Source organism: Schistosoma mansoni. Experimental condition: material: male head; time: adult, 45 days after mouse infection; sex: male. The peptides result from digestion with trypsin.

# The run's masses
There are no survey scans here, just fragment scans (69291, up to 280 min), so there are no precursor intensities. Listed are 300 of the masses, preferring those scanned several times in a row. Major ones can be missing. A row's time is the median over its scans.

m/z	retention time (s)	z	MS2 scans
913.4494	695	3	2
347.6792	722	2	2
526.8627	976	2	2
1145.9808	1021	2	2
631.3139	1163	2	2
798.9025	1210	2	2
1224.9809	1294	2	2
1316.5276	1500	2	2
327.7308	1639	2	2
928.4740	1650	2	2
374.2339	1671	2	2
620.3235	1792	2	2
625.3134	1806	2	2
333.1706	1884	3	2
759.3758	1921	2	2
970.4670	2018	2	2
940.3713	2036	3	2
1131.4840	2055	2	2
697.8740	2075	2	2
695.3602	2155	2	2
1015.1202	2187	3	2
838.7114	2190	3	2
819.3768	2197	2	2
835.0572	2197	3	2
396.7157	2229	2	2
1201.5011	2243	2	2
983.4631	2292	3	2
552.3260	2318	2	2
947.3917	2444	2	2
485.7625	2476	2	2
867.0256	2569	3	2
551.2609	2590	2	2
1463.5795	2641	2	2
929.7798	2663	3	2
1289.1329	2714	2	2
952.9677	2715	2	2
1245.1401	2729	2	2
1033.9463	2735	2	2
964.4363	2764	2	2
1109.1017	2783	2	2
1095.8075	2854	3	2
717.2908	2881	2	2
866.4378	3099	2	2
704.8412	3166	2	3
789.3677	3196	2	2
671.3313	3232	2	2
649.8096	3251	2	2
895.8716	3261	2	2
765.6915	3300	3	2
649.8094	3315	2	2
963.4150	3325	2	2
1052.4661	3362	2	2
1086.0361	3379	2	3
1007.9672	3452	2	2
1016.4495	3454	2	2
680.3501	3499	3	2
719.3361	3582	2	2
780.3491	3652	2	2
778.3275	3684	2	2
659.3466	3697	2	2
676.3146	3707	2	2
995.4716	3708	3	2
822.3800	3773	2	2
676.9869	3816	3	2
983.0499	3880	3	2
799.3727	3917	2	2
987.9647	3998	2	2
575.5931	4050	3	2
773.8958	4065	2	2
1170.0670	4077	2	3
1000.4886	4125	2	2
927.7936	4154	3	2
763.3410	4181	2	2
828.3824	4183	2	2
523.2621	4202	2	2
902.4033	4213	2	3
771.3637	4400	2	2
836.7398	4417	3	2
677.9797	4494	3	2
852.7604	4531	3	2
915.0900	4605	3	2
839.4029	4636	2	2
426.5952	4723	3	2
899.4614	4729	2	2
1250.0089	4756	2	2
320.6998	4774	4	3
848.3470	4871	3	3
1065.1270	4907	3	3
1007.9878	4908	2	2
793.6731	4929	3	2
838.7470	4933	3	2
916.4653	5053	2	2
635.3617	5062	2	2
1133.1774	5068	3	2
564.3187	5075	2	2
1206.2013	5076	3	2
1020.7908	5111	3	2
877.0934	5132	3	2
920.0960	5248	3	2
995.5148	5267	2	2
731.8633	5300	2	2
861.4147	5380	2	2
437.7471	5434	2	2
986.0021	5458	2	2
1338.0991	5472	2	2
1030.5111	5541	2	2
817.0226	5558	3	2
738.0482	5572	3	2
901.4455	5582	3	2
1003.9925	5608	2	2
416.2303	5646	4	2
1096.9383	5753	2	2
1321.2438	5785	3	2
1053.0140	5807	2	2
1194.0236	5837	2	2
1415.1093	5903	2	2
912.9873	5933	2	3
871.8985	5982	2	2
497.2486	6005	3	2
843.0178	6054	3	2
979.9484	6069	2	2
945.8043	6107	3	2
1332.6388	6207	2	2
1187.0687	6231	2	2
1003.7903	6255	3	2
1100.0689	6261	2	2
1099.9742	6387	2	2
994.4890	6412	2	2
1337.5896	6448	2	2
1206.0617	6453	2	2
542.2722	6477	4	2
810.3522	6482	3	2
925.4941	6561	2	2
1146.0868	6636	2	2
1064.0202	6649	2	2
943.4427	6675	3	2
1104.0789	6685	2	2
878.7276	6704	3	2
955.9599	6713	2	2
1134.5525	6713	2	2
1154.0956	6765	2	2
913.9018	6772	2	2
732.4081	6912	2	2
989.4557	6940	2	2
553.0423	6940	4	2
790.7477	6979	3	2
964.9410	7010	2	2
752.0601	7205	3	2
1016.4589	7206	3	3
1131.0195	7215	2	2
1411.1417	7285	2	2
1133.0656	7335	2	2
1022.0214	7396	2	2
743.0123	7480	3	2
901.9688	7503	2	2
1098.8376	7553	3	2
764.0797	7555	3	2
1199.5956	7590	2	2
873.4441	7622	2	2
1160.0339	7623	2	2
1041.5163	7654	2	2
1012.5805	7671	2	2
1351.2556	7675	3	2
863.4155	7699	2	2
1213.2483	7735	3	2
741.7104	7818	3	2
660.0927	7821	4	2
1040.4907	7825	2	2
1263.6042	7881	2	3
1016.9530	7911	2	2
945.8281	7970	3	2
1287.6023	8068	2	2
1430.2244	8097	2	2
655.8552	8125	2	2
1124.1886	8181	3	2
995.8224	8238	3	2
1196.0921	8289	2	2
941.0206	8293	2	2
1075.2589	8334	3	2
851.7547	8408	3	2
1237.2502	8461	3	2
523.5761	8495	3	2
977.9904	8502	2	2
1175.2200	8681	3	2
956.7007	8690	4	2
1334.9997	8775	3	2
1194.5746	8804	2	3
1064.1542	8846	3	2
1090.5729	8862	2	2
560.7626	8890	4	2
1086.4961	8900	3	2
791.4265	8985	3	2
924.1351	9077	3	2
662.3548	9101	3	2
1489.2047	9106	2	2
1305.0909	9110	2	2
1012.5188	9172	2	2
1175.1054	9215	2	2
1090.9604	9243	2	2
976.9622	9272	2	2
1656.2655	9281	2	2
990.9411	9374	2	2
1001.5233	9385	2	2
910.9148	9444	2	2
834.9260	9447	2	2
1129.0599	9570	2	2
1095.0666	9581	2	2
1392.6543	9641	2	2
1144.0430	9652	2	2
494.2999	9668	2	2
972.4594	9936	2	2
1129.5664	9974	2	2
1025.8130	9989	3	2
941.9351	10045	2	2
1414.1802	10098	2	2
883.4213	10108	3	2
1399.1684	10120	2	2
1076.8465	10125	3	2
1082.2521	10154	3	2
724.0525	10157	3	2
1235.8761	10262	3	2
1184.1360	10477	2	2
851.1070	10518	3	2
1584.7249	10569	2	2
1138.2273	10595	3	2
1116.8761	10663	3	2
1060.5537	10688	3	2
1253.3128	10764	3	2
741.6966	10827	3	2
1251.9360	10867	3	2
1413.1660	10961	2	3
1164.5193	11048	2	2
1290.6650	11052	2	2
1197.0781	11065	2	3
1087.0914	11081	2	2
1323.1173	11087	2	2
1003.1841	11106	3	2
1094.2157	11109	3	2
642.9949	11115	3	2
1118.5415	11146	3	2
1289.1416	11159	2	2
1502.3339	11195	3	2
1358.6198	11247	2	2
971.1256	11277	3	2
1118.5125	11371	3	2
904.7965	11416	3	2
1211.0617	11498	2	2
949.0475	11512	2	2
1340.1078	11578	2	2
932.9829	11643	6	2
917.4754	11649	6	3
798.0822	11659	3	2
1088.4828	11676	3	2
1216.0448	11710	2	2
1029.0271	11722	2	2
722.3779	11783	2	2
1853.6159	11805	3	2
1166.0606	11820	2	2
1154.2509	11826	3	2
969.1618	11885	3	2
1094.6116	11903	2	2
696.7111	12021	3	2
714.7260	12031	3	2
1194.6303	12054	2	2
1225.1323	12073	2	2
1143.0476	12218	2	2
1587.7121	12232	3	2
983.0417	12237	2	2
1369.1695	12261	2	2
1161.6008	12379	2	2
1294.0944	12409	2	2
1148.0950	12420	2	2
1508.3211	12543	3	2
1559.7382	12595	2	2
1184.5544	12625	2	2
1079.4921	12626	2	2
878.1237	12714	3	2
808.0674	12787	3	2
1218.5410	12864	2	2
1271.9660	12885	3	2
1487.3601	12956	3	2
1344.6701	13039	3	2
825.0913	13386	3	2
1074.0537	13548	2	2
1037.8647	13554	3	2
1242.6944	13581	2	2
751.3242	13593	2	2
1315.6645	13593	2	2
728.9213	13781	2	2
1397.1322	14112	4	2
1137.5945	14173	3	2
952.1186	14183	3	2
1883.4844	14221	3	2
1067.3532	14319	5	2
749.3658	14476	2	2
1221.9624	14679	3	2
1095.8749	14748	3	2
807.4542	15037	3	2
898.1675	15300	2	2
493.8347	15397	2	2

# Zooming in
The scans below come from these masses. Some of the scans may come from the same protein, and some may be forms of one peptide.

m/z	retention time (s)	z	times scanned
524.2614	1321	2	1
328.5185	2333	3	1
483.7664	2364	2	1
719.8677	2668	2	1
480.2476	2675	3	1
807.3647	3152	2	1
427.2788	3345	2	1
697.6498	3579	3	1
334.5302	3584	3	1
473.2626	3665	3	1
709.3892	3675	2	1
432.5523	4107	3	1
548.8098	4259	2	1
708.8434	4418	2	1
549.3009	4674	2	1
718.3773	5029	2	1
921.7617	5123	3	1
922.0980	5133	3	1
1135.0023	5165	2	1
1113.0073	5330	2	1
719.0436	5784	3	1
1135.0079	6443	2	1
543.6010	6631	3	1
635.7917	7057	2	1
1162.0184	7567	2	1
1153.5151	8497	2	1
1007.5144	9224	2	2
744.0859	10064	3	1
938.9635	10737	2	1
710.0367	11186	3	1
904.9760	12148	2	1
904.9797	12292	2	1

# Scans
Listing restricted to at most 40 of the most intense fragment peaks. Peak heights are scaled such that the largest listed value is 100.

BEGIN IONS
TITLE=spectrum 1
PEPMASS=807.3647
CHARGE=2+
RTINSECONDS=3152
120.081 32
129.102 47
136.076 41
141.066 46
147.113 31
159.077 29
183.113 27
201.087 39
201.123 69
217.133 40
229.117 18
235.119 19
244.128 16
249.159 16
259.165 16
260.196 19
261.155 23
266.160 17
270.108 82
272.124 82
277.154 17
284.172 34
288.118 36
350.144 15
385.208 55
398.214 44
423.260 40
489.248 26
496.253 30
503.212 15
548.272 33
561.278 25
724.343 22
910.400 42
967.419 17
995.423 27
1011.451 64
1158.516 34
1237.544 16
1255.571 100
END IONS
What each peak is: 147.113 = y1, 261.155 = y2, 398.214 = y3, 561.278 = y4, 724.343 = y5, 910.400 = y7, 1011.451 = y8, 1158.516 = y9, 1255.571 = y10, 159.077 = b2, 288.118 = b3, 129.102 = y1-H2O, 244.128 = y2-NH3, 141.066 = b2-H2O, 270.108 = b3-H2O, 201.087 = int. EA, 120.081 = immonium F, 136.076 = immonium Y
ID: GTEAPFTGEYYHNK (0.99)
From: Peptide-methionine (R)-S-oxide reductase (A0A3Q0KSP6)

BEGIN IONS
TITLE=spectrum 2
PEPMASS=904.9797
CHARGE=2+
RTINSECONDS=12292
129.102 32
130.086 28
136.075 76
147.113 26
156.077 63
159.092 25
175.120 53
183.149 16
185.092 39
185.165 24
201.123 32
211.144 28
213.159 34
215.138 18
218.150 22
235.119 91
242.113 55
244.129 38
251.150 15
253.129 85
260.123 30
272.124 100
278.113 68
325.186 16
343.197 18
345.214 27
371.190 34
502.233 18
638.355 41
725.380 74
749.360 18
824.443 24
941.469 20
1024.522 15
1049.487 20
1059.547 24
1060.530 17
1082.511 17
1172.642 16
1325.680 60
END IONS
What each peak is: 147.113 = y1, 218.150 = y2, 638.355 = y6, 725.380 = y7, 824.443 = y8, 1325.680 = y13, 272.124 = b3, 371.190 = b4, 129.102 = y1-H2O, 130.086 = y1-NH3, 201.123 = y2-NH3, 244.129 = a3, 343.197 = a4, 136.075 = immonium Y
ID: N[+0.9840]GVVLAADMLVSYGSLAK (0.80)
From: Proteasome subunit beta (G4LYE6), if the peptide is right

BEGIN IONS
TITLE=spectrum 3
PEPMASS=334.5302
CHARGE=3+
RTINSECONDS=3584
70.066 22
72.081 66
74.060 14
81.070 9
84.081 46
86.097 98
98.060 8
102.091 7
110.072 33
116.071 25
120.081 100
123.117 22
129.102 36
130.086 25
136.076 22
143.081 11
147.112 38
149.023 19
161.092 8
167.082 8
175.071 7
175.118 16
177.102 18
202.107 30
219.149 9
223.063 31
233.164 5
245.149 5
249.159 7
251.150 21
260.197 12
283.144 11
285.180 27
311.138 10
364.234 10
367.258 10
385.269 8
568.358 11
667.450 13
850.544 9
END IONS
What each peak is: 147.112 = y1, 74.060 = y1(2+), 129.102 = y1-H2O, 130.086 = y1-NH3, 161.092 = a2, 251.150 = int. LH, 364.234 = int. LHL, 72.081 = immonium V, 84.081 = immonium K-NH3, 86.097 = immonium L/I, 110.072 = immonium H, 120.081 = immonium F
ID: STGFLHLVK (0.60)
From: Putative 1-acylglycerol-3-phosphate acyltransferase (A0A3Q0KJG3), if the peptide is right

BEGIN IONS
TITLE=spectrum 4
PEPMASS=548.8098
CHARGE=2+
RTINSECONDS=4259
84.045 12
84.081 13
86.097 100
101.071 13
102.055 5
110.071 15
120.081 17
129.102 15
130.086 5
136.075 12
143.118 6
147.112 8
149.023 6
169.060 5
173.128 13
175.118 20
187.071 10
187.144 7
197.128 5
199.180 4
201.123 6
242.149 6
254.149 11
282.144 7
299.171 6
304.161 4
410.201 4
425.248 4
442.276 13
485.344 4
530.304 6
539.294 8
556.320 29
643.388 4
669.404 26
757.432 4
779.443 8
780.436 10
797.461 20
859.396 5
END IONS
What each peak is: 175.118 = y1, 442.276 = y4, 556.320 = y5, 669.404 = y6, 797.461 = y7, 187.071 = b2, 425.248 = y4-NH3, 539.294 = y5-NH3, 780.436 = y7-NH3, 169.060 = b2-H2O, 282.144 = b3-H2O, 410.201 = b4-H2O, 102.055 = a1, 242.149 = int. IQ, 299.171 = int. GIQ, 84.045 = immonium E-H2O, 86.097 = immonium L/I, 101.071 = immonium Q
ID: EGIQINGPLR (0.99)
From: Proteasome subunit beta (G4LYE6)

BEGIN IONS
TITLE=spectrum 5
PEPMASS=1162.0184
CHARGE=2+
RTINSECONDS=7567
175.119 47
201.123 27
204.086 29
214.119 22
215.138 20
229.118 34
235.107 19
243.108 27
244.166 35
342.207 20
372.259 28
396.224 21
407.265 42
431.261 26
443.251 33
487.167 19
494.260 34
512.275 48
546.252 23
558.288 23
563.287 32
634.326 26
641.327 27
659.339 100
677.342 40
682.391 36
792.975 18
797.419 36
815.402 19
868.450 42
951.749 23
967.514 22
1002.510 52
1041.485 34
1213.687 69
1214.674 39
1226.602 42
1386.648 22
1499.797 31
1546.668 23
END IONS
What each peak is: 407.265 = y3, 682.391 = y5, 797.419 = y6, 868.450 = y7, 967.514 = y8, 1226.602 = y11, 1386.648 = y12, 1546.668 = y13, 214.119 = b2
ID: VNQSTVM[+15.9949]C[+57.0215]C[+57.0215]SGDVADFQFLK selected as M+1 (0.90)
From: Proteasome subunit beta (G4LYE6)

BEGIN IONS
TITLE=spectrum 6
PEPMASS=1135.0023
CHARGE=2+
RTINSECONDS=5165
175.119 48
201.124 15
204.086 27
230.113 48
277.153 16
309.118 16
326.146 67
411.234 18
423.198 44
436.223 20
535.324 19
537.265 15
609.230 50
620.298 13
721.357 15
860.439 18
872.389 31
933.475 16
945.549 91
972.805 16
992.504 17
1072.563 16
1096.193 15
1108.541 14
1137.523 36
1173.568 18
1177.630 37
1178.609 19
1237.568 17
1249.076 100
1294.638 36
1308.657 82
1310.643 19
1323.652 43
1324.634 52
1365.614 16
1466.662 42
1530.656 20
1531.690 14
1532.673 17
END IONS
What each peak is: 436.223 = y4, 537.265 = y5, 872.389 = y8, 1530.656 = y14, 721.357 = y7-CH4SO, 992.504 = y10-CH4SO, 1365.614 = y13-CH4SO, 609.230 = b7-NH3, 1466.662 = b15-H2O
ID: AGGDPNNITEEDAISTM[+15.9949]TSAMK (0.60)
From: Proteasome subunit beta (G4LYE6), if the peptide is right

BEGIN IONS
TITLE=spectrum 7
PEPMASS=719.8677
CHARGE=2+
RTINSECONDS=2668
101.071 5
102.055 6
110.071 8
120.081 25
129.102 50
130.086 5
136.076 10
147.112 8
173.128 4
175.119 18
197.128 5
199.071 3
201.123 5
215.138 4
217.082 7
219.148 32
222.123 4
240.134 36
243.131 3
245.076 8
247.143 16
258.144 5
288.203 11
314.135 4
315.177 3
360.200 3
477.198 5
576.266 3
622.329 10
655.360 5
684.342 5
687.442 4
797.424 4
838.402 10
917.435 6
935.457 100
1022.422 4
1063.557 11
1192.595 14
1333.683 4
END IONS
What each peak is: 175.119 = y1, 360.200 = y3, 622.329 = y5, 838.402 = y7, 935.457 = y8, 1063.557 = y9, 1192.595 = y10, 247.143 = b2, 219.148 = a2, 199.071 = int. SE-H2O, 217.082 = int. SE, 240.134 = int. EK-H2O, 258.144 = int. EK, 314.135 = int. PSE, 477.198 = int. PSEY, 576.266 = int. PSEYV, 102.055 = immonium E, 120.081 = immonium F, 136.076 = immonium Y
ID: FVEKPSEYVANR (0.99)
From: mannose-1-phosphate guanylyltransferase (A0A3Q0KBC3)

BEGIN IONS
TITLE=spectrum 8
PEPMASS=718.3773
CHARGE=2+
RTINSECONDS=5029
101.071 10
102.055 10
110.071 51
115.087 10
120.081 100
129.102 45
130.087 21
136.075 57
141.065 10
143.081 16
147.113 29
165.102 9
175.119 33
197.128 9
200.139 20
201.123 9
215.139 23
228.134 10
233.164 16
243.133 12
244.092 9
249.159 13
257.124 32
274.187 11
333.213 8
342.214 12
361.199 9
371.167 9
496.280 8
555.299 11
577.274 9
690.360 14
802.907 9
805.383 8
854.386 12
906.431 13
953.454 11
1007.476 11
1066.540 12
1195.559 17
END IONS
What each peak is: 147.113 = y1, 333.213 = y3, 496.280 = y4, 854.386 = y7, 953.454 = y8, 1066.540 = y9, 143.081 = b2, 257.124 = b3, 129.102 = y1-H2O, 130.087 = y1-NH3, 115.087 = a2, 101.071 = immonium Q, 136.075 = immonium Y
ID: AANILVDQDYSVK (0.99)
From: Tyrosine-protein kinase (A0A913KUT9)

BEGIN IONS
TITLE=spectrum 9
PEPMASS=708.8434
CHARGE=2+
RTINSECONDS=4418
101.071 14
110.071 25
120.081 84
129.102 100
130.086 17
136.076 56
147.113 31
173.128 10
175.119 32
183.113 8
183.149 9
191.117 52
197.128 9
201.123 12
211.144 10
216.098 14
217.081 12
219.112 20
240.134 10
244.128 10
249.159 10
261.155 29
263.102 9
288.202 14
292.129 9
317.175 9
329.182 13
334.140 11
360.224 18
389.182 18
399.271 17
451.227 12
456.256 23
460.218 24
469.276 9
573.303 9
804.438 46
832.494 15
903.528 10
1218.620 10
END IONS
What each peak is: 147.113 = y1, 261.155 = y2, 360.224 = y3, 219.112 = b2, 334.140 = b3, 129.102 = y1-H2O, 130.086 = y1-NH3, 244.128 = y2-NH3, 191.117 = a2, 101.071 = immonium Q, 120.081 = immonium F, 136.076 = immonium Y
ID: AFDTYQM[+15.9949]AIVNK (0.90)
From: Proteasome subunit beta (G4LYE6)

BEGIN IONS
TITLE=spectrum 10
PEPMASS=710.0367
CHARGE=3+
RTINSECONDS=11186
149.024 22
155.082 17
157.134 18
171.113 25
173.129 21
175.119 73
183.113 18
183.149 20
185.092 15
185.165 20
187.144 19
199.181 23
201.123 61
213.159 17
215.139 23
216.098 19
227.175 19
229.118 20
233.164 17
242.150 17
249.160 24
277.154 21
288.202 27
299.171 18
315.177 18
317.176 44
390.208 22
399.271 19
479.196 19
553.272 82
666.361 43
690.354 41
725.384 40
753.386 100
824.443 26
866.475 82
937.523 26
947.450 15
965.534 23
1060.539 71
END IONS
What each peak is: 725.384 = y7, 824.443 = y8, 937.523 = y9, 690.354 = b6, 1060.539 = b10, 201.123 = y2-NH3
ID: YRN[+0.9840]GVVLAADMLVSYGSLAK (0.70)
From: Proteasome subunit beta (G4LYE6), if the peptide is right

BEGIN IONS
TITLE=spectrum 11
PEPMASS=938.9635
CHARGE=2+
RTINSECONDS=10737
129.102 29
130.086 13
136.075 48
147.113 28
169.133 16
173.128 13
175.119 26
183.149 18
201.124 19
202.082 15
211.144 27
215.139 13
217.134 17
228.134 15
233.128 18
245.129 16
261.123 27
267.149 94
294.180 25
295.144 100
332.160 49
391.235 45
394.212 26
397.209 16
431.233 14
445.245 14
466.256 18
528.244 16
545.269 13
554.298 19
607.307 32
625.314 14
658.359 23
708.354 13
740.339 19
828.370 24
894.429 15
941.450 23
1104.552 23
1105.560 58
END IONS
What each peak is: 147.113 = y1, 294.180 = y2, 391.235 = y3, 554.298 = y4, 828.370 = y6, 941.450 = y7, 295.144 = b2, 394.212 = b3, 129.102 = y1-H2O, 130.086 = y1-NH3, 267.149 = a2, 202.082 = int. NS, 217.134 = int. PF-CO, 228.134 = int. LN, 233.128 = int. YP-CO, 245.129 = int. PF, 261.123 = int. YP, 136.075 = immonium Y
ID: FFVLNSDIIC[+57.0215]NYPFK (0.90)
From: mannose-1-phosphate guanylyltransferase (A0A3Q0KBC3)
Further peaks fit a co-eluting peptide: IPYAVNIPLGEVEDAFK, charge 2, m/z 938.00; its peaks: 211.144 = b2, 445.245 = b4, 658.359 = b6, 708.354 = y6, 1104.552 = y10

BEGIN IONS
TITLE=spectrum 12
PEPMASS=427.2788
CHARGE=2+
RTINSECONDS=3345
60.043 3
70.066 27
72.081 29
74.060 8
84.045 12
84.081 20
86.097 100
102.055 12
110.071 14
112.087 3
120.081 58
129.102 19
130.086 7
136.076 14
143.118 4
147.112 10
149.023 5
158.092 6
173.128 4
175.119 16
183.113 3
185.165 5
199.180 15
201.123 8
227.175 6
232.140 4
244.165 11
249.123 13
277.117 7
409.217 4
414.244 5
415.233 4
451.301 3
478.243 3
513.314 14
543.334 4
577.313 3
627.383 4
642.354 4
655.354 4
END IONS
What each peak is: 147.112 = y1, 244.165 = y2, 415.233 = y4, 627.383 = y6, 227.175 = b2, 129.102 = y1-H2O, 130.086 = y1-NH3, 199.180 = a2, 70.066 = immonium P, 72.081 = immonium V, 84.081 = immonium K-NH3, 86.097 = immonium L/I
ID: LLLVGNPK (0.95)
From: Tyrosine-protein kinase (A0A913KUT9)

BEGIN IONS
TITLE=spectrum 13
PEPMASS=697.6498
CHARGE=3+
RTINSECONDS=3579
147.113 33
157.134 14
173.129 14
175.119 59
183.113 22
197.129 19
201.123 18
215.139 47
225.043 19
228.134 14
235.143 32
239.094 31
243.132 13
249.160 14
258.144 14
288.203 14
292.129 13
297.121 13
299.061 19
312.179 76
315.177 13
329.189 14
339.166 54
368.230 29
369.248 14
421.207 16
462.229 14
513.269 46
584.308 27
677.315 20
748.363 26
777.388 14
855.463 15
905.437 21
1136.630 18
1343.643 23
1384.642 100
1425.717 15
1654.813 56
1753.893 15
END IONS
What each peak is: 147.113 = y1, 905.437 = y11, 1384.642 = y16, 462.229 = b4, 235.143 = a2
ID: VYQAGGMPGGMHVASDAGGGSGK (0.40)

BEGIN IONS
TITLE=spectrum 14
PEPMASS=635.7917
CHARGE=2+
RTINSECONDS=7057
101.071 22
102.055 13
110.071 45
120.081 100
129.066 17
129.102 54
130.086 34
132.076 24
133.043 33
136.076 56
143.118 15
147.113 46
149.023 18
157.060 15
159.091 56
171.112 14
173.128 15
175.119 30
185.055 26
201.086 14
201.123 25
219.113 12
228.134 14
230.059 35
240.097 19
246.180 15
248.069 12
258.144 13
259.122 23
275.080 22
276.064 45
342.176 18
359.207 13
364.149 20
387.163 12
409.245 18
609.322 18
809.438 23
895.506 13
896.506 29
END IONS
What each peak is: 147.113 = y1, 246.180 = y2, 409.245 = y3, 609.322 = y5, 809.438 = y7, 276.064 = b2, 129.102 = y1-H2O, 130.086 = y1-NH3, 133.043 = a1, 248.069 = a2, 364.149 = int. AEY, 102.055 = immonium E, 136.076 = immonium Y, 159.091 = immonium W
ID: C[+57.0215]DWSIAEYVK (0.99)
From: Proteasome subunit beta (G4LYE6)

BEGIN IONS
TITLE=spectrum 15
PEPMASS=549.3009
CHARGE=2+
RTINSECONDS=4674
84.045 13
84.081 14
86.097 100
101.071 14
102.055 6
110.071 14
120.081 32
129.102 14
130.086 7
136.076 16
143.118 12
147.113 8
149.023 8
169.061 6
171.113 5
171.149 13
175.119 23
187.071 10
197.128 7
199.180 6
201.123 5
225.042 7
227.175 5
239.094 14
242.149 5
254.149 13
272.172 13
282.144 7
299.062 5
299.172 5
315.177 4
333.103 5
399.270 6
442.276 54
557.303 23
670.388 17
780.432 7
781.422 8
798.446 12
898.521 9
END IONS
Against scan 4, the neutral mass is about 0.98 Da heavier. Shared peaks include that scan's b2, y1 and y4. Shifted by that mass: that scan's y5 to 557.303, y6 to 670.388, y7 to 798.446.
What each peak is: 175.119 = y1, 442.276 = y4, 557.303 = y5, 670.388 = y6, 798.446 = y7, 187.071 = b2, 781.422 = y7-NH3, 169.061 = b2-H2O, 282.144 = b3-H2O, 102.055 = a1, 143.118 = int. GI-CO, 171.113 = int. GI, 242.149 = int. IQ, 299.172 = int. GIQ, 84.045 = immonium E-H2O, 86.097 = immonium L/I, 101.071 = immonium Q
ID: EGIQIN[+0.9840]GPLR (0.99)
From: Proteasome subunit beta (G4LYE6)

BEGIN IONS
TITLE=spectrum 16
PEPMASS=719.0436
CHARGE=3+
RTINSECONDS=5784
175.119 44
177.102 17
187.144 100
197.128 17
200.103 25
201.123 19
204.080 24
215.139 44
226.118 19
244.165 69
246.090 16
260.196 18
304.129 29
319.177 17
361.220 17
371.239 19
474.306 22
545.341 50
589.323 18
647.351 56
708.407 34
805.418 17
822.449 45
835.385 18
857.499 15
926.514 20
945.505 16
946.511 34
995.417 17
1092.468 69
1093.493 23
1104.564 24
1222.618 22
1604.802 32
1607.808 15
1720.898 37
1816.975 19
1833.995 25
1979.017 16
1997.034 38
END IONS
What each peak is: 175.119 = y1, 361.220 = y3, 474.306 = y4, 545.341 = y5, 708.407 = y6, 822.449 = y7, 1607.808 = y14, 1720.898 = y15, 1833.995 = y16, 1997.034 = y17, 1104.564 = b10, 805.418 = y7-NH3, 1816.975 = y16-NH3, 1979.017 = y17-H2O, 304.129 = b3-H2O
ID: GTYLIRPSSETQNYALSVR (0.99)
From: Tyrosine-protein kinase (A0A913KUT9)
Further peaks fit a co-eluting peptide: AAGFPC[+57.0215]MDAEELK, charge 2, m/z 719.82; its peaks: 200.103 = b3, 260.196 = y2, 589.323 = y5, 835.385 = y7, 995.417 = y8, 1092.468 = y9

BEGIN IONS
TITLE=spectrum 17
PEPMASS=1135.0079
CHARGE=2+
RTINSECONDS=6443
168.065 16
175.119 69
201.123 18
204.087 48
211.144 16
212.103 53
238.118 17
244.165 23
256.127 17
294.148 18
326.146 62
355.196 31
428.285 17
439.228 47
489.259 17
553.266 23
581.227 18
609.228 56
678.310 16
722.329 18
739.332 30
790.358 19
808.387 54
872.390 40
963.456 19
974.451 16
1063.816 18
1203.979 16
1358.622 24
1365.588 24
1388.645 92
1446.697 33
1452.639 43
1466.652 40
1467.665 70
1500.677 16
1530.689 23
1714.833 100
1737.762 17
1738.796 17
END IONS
What each peak is: 294.148 = y2, 553.266 = y5, 872.390 = y8, 1530.689 = y14, 739.332 = b8, 808.387 = y8-CH4SO, 609.228 = b7-NH3, 1466.652 = b15-H2O, 1467.665 = b15-H2O isotope
ID: AGGDPNNITEEDAISTMTSAM[+15.9949]K (0.60)
From: Proteasome subunit beta (G4LYE6), if the peptide is right

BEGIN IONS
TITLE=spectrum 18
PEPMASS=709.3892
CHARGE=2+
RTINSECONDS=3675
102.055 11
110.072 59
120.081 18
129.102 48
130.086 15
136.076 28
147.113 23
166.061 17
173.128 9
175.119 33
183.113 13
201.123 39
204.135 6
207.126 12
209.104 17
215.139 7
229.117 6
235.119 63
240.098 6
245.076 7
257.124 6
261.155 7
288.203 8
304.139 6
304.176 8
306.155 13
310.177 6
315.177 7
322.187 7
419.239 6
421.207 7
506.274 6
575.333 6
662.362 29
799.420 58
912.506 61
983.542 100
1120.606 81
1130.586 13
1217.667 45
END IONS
What each peak is: 175.119 = y1, 575.333 = y4, 662.362 = y5, 799.420 = y6, 912.506 = y7, 983.542 = y8, 1120.606 = y9, 1217.667 = y10, 201.123 = b2, 506.274 = b5, 183.113 = b2-H2O, 173.128 = a2, 209.104 = int. HA, 215.139 = int. IT, 235.119 = int. PH, 306.155 = int. PHA, 322.187 = int. HAL, 419.239 = int. PHAL, 110.072 = immonium H
ID: LSPHALHSWITR (0.98)
From: Proteasome subunit beta (G4LYE6)

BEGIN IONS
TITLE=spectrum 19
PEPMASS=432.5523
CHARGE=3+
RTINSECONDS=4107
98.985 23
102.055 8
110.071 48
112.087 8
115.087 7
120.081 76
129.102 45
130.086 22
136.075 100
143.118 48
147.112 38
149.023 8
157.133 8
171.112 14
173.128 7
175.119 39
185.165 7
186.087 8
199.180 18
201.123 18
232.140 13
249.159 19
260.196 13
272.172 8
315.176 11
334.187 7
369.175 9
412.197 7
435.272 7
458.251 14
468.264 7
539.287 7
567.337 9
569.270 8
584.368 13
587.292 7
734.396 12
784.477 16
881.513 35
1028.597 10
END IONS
What each peak is: 147.112 = y1, 129.102 = y1-H2O, 130.086 = y1-NH3, 249.159 = a2, 102.055 = immonium E, 110.071 = immonium H, 136.075 = immonium Y
ID: LYLGHLYEC[+57.0215]K (0.60) or TVELDTFLDDK (0.10)
More than one sequence is compatible with the scan.
From: mannose-1-phosphate guanylyltransferase (A0A3Q0KBC3), if the peptide is right

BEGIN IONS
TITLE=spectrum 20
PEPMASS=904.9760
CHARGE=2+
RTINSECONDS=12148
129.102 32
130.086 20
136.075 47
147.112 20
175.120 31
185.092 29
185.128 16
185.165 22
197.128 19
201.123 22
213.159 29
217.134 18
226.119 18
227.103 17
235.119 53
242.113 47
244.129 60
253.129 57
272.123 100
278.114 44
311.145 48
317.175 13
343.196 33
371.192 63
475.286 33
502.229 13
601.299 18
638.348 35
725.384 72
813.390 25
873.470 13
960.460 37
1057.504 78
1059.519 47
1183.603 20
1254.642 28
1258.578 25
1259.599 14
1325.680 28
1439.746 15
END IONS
What each peak is: 147.112 = y1, 475.286 = y5, 638.348 = y6, 725.384 = y7, 1183.603 = y11, 1254.642 = y12, 1325.680 = y13, 272.123 = b3, 371.192 = b4, 129.102 = y1-H2O, 130.086 = y1-NH3, 201.123 = y2-NH3, 244.129 = a3, 343.196 = a4, 185.128 = int. LA, 185.165 = int. VL-CO, 213.159 = int. VL, 136.075 = immonium Y
ID: N[+0.9840]GVVLAADMLVSYGSLAK (0.98)
From: Proteasome subunit beta (G4LYE6)

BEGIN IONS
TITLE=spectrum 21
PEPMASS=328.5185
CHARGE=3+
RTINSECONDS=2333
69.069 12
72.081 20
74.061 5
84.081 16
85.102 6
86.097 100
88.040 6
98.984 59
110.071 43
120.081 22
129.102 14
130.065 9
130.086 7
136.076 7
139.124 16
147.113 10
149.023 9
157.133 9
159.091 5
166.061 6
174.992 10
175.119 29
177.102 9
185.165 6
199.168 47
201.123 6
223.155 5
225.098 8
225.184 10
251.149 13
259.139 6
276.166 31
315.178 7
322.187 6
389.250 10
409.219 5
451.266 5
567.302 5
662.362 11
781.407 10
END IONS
What each peak is: 175.119 = y1, 276.166 = y2, 389.250 = y3, 662.362 = y5, 322.187 = b3, 409.219 = b4, 259.139 = y2-NH3, 781.407 = y6-H2O, 157.133 = a2, 223.155 = int. LH-CO, 225.098 = int. HS, 251.149 = int. LH, 74.061 = immonium T, 86.097 = immonium L/I, 110.071 = immonium H, 159.091 = immonium W
ID: ALHSWITR (0.99)
From: Proteasome subunit beta (G4LYE6)

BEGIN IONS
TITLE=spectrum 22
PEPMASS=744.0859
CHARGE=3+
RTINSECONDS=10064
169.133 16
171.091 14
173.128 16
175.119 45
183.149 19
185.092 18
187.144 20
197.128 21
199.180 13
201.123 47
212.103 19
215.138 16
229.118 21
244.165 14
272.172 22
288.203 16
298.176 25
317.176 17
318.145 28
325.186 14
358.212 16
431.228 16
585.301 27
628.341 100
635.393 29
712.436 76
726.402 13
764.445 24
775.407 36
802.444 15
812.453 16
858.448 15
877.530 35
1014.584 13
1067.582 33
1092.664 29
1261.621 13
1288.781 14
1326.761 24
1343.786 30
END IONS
What each peak is: 585.301 = y5, 1067.582 = y10, 185.092 = b2, 298.176 = b3, 726.402 = b7, 201.123 = y2-NH3, 1014.584 = y19-H2O(2+)
ID: SPLLTVDPNLIGNVLVHETAK (0.90)
From: mannose-1-phosphate guanylyltransferase (A0A3Q0KBC3)

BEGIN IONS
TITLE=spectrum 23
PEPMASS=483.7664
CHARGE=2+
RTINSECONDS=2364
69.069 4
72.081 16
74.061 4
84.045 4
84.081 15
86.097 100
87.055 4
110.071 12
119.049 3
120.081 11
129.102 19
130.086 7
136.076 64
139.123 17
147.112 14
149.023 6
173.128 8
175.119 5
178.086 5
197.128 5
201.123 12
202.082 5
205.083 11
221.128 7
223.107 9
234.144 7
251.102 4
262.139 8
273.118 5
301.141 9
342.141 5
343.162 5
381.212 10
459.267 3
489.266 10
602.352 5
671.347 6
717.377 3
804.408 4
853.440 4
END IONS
What each peak is: 147.112 = y1, 234.144 = y2, 381.212 = y3, 853.440 = y8, 201.123 = b2, 129.102 = y1-H2O, 130.086 = y1-NH3, 173.128 = a2, 273.118 = int. NSA, 84.081 = immonium K-NH3, 86.097 = immonium L/I, 87.055 = immonium N, 120.081 = immonium F
ID: ISNSAIFSK (0.99)
From: mannose-1-phosphate guanylyltransferase (A0A3Q0KBC3)

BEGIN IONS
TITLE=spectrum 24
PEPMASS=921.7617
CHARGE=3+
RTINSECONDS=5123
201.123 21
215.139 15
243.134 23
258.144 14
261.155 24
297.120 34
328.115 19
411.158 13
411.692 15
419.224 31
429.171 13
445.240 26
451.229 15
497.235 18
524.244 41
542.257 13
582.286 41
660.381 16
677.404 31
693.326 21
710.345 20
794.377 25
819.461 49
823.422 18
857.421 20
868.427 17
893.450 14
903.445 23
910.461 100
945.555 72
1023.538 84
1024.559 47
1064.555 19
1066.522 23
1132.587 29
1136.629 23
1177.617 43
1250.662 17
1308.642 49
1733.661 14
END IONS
What each peak is: 819.461 = y7, 1132.587 = y10, 258.144 = y2-H2O
ID: VIPDDESQRENC[+57.0215]TSPSEPVTFVEK (0.60)
From: Putative 1-acylglycerol-3-phosphate acyltransferase (A0A3Q0KJG3), if the peptide is right

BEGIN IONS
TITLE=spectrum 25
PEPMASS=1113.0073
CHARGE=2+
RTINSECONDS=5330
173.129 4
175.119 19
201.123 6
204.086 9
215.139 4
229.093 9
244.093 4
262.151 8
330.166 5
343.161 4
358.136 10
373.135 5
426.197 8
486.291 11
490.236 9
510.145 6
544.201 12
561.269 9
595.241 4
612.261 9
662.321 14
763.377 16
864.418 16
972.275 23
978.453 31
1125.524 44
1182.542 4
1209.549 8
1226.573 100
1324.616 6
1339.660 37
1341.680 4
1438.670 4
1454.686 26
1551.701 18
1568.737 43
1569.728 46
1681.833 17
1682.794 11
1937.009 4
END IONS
What each peak is: 175.119 = y1, 262.151 = y2, 490.236 = y4, 561.269 = y5, 662.321 = y6, 763.377 = y7, 864.418 = y8, 978.453 = y9, 1125.524 = y10, 1226.573 = y11, 1339.660 = y12, 1454.686 = y13, 1568.737 = y14, 544.201 = b5, 1209.549 = y11-NH3, 1551.701 = y14-NH3, 215.139 = int. IT, 229.093 = int. NN, 244.093 = int. EN, 330.166 = int. DIT, 343.161 = int. IND, 358.136 = int. ENN, 1569.728 = y14 isotope
ID: GENNEINDITFNTTTANNSR (0.99)
From: Putative 1-acylglycerol-3-phosphate acyltransferase (A0A3Q0KJG3)

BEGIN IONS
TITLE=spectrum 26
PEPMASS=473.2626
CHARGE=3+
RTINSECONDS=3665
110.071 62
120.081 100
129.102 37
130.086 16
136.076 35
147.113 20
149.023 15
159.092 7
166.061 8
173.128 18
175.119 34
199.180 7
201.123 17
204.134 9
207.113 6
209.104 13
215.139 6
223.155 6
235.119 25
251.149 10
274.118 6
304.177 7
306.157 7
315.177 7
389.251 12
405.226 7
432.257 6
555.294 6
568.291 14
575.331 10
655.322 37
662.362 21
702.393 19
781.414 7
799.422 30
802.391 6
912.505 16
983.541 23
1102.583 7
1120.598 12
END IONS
The same neutral mass as scan 18, at another charge and at about the same time. Recurring here: that scan's b2, y1, y4, y5, y6, y7, y8 and y9.
What each peak is: 175.119 = y1, 389.251 = y3, 575.331 = y4, 662.362 = y5, 799.422 = y6, 912.505 = y7, 983.541 = y8, 1120.598 = y9, 201.123 = b2, 781.414 = y6-H2O, 1102.583 = y9-H2O, 173.128 = a2, 306.157 = int. PHA, 110.071 = immonium H, 159.092 = immonium W
ID: LSPHALHSWITR (0.99)
From: Proteasome subunit beta (G4LYE6)

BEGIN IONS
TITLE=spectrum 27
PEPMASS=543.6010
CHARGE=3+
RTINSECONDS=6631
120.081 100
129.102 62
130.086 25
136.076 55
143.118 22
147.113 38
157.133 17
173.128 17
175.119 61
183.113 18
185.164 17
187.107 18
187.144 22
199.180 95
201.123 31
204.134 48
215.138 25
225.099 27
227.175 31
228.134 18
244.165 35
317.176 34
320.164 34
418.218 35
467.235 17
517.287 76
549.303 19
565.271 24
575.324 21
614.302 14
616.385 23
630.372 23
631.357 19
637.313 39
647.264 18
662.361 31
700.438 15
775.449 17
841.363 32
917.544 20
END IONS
What each peak is: 175.119 = y1, 418.218 = y3, 517.287 = y4, 630.372 = y5, 225.099 = b2
ID: SHSWLNNC[+57.0215]IVGWR (0.90)
From: mannose-1-phosphate guanylyltransferase (A0A3Q0KBC3)

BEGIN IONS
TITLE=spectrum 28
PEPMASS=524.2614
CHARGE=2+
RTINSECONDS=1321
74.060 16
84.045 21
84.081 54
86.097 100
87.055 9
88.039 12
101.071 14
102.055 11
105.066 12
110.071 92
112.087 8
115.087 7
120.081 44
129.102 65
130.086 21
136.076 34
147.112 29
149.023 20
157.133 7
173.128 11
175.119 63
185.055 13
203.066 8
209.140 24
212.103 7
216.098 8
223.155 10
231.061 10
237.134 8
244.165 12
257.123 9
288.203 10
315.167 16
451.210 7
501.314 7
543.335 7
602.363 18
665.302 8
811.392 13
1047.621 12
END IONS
What each peak is: 175.119 = y1, 288.203 = y2, 501.314 = y4, 602.363 = y5, 231.061 = b2, 88.039 = a1, 203.066 = a2, 315.167 = int. TNV, 74.060 = immonium T, 84.045 = immonium Q-NH3, 86.097 = immonium L/I, 87.055 = immonium N, 101.071 = immonium Q, 112.087 = immonium R-NH3
ID: DDSQTNVIR (0.90)
From: Peptide-methionine (R)-S-oxide reductase (A0A3Q0KSP6)

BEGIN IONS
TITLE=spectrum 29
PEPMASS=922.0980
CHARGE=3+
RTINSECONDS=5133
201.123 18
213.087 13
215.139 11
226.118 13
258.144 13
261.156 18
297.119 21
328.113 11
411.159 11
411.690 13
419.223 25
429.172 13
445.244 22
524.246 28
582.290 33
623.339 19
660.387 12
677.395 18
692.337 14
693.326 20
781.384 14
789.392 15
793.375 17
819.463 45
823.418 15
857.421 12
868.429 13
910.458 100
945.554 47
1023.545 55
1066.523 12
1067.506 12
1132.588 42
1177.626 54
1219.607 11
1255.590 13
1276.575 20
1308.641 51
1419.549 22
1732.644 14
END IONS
What each peak is: 623.339 = y5, 819.463 = y7, 1132.588 = y10, 1219.607 = y11, 258.144 = y2-H2O
ID: VIPDDESQRENC[+57.0215]TSPSEPVTFVEK selected as M+1 (0.50) or VIPDDESQREN[+0.9840]C[+57.0215]TSPSEPVTFVEK (0.05)
The extra dalton could be deamidation or an isotope peak.
From: Putative 1-acylglycerol-3-phosphate acyltransferase (A0A3Q0KJG3), if the peptide is right

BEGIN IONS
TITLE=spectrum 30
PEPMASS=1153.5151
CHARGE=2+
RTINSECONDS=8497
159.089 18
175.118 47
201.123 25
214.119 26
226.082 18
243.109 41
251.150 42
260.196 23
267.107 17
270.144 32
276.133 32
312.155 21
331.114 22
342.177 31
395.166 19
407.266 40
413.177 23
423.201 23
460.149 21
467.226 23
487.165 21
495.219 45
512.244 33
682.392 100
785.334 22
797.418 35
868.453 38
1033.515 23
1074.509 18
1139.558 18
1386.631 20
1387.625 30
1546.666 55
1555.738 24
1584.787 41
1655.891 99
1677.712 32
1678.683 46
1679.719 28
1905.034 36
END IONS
What each peak is: 260.196 = y2, 407.266 = y3, 682.392 = y5, 797.418 = y6, 868.453 = y7, 1139.558 = y10, 1386.631 = y12, 1546.666 = y13, 1677.712 = y14, 214.119 = b2, 342.177 = b3, 512.244 = b5-H2O, 423.201 = int. FQF, 1387.625 = y12 isotope
ID: VNQSTVMC[+57.0215]C[+57.0215]SGDVADFQFLK (0.99)
From: Proteasome subunit beta (G4LYE6)

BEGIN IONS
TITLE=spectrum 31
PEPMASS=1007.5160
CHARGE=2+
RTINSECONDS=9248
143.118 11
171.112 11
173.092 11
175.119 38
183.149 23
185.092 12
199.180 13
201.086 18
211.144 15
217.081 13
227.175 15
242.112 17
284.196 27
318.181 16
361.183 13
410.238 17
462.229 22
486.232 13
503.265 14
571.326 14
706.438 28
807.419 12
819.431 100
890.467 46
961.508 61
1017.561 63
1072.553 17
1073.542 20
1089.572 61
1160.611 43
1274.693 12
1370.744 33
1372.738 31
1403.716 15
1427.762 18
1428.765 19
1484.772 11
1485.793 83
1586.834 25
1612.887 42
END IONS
What each peak is: 175.119 = y1, 361.183 = y3, 462.229 = y4, 819.431 = y7, 890.467 = y8, 961.508 = y9, 1089.572 = y10, 1160.611 = y11, 1370.744 = y13, 1427.762 = y14, 1484.772 = y15, 201.086 = b2, 1072.553 = y10-NH3, 173.092 = a2, 183.149 = int. PL-CO, 211.144 = int. PL, 217.081 = int. DT, 410.238 = int. PLAQ, 1428.765 = y14 isotope
ID: EALDTGGPLAQAAPFLTGER (0.99)
From: mannose-1-phosphate guanylyltransferase (A0A3Q0KBC3)

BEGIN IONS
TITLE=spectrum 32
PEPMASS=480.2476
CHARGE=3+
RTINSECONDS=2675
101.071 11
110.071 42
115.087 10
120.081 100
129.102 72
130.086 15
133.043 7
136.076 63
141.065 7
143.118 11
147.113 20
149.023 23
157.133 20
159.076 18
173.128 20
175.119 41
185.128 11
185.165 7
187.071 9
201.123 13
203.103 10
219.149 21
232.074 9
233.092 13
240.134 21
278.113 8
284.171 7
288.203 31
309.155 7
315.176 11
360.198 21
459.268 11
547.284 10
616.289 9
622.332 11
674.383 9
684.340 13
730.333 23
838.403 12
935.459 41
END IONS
Same neutral mass as scan 7, at another charge and at about the same time. Shared peaks include that scan's y1, y3, y5, y7 and y8.
What each peak is: 175.119 = y1, 360.198 = y3, 459.268 = y4, 622.332 = y5, 838.403 = y7, 935.459 = y8, 219.149 = a2, 120.081 = immonium F, 136.076 = immonium Y
ID: FVEKPSEYVANR (0.99)
From: mannose-1-phosphate guanylyltransferase (A0A3Q0KBC3)

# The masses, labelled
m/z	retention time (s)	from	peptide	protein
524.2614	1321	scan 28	DDSQTNVIR	Peptide-methionine (R)-S-oxide reductase (A0A3Q0KSP6)
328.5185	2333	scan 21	ALHSWITR	Proteasome subunit beta (G4LYE6)
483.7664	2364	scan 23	ISNSAIFSK	mannose-1-phosphate guanylyltransferase (A0A3Q0KBC3)
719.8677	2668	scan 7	FVEKPSEYVANR	mannose-1-phosphate guanylyltransferase (A0A3Q0KBC3)
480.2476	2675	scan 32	FVEKPSEYVANR	mannose-1-phosphate guanylyltransferase (A0A3Q0KBC3)
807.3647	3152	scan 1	GTEAPFTGEYYHNK	Peptide-methionine (R)-S-oxide reductase (A0A3Q0KSP6)
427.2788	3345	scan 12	LLLVGNPK	Tyrosine-protein kinase (A0A913KUT9)
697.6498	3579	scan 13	VYQAGGMPGGMHVASDAGGGSGK (only a guess)	-
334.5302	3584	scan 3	STGFLHLVK (uncertain)	Putative 1-acylglycerol-3-phosphate acyltransferase (A0A3Q0KJG3), if the peptide is right
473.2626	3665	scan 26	LSPHALHSWITR	Proteasome subunit beta (G4LYE6)
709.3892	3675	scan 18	LSPHALHSWITR	Proteasome subunit beta (G4LYE6)
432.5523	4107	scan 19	LYLGHLYEC[+57.0215]K (uncertain)	mannose-1-phosphate guanylyltransferase (A0A3Q0KBC3), if the peptide is right
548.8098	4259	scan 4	EGIQINGPLR	Proteasome subunit beta (G4LYE6)
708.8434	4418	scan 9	AFDTYQM[+15.9949]AIVNK	Proteasome subunit beta (G4LYE6)
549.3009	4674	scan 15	EGIQIN[+0.9840]GPLR	Proteasome subunit beta (G4LYE6)
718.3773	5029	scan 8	AANILVDQDYSVK	Tyrosine-protein kinase (A0A913KUT9)
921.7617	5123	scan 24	VIPDDESQRENC[+57.0215]TSPSEPVTFVEK (uncertain)	Putative 1-acylglycerol-3-phosphate acyltransferase (A0A3Q0KJG3), if the peptide is right
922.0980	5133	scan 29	VIPDDESQRENC[+57.0215]TSPSEPVTFVEK selected as M+1 (uncertain)	Putative 1-acylglycerol-3-phosphate acyltransferase (A0A3Q0KJG3), if the peptide is right
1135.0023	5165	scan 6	AGGDPNNITEEDAISTM[+15.9949]TSAMK (uncertain)	Proteasome subunit beta (G4LYE6), if the peptide is right
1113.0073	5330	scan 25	GENNEINDITFNTTTANNSR	Putative 1-acylglycerol-3-phosphate acyltransferase (A0A3Q0KJG3)
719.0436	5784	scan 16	GTYLIRPSSETQNYALSVR	Tyrosine-protein kinase (A0A913KUT9)
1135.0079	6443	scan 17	AGGDPNNITEEDAISTMTSAM[+15.9949]K (uncertain)	Proteasome subunit beta (G4LYE6), if the peptide is right
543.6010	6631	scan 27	SHSWLNNC[+57.0215]IVGWR	mannose-1-phosphate guanylyltransferase (A0A3Q0KBC3)
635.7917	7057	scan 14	C[+57.0215]DWSIAEYVK	Proteasome subunit beta (G4LYE6)
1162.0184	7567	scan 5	VNQSTVM[+15.9949]C[+57.0215]C[+57.0215]SGDVADFQFLK selected as M+1	Proteasome subunit beta (G4LYE6)
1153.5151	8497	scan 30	VNQSTVMC[+57.0215]C[+57.0215]SGDVADFQFLK	Proteasome subunit beta (G4LYE6)
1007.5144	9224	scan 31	EALDTGGPLAQAAPFLTGER	mannose-1-phosphate guanylyltransferase (A0A3Q0KBC3)
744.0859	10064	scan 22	SPLLTVDPNLIGNVLVHETAK	mannose-1-phosphate guanylyltransferase (A0A3Q0KBC3)
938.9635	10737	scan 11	FFVLNSDIIC[+57.0215]NYPFK	mannose-1-phosphate guanylyltransferase (A0A3Q0KBC3)
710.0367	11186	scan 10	YRN[+0.9840]GVVLAADMLVSYGSLAK (uncertain)	Proteasome subunit beta (G4LYE6), if the peptide is right
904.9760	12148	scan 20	N[+0.9840]GVVLAADMLVSYGSLAK	Proteasome subunit beta (G4LYE6)
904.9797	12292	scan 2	N[+0.9840]GVVLAADMLVSYGSLAK (uncertain)	Proteasome subunit beta (G4LYE6), if the peptide is right

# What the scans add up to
- Scans 1 and 28: 2 peptides of Peptide-methionine (R)-S-oxide reductase (A0A3Q0KSP6). These scans cover residues 43-56 and 96-104 of its 154 residues.
- Scans 4, 5, 9, 14, 15, 18, 20, 21, 26 and 30: 7 peptides of Proteasome subunit beta (G4LYE6). These scans cover residues 40-57, 67-86, 105-116, 211-232 and 235-244 of its 247 residues. Scans 2, 6, 10 and 17 may belong here too.
- Scans 7, 11, 22, 23, 27, 31 and 32: 6 peptides of mannose-1-phosphate guanylyltransferase (A0A3Q0KBC3). These scans cover residues 86-120, 161-172, 243-263, 288-296 and 301-313 of its 362 residues. Scan 19 may belong here too.
- Scans 8, 12 and 16: 3 peptides of Tyrosine-protein kinase (A0A913KUT9). These scans cover residues 193-219 and 421-433 of its 565 residues.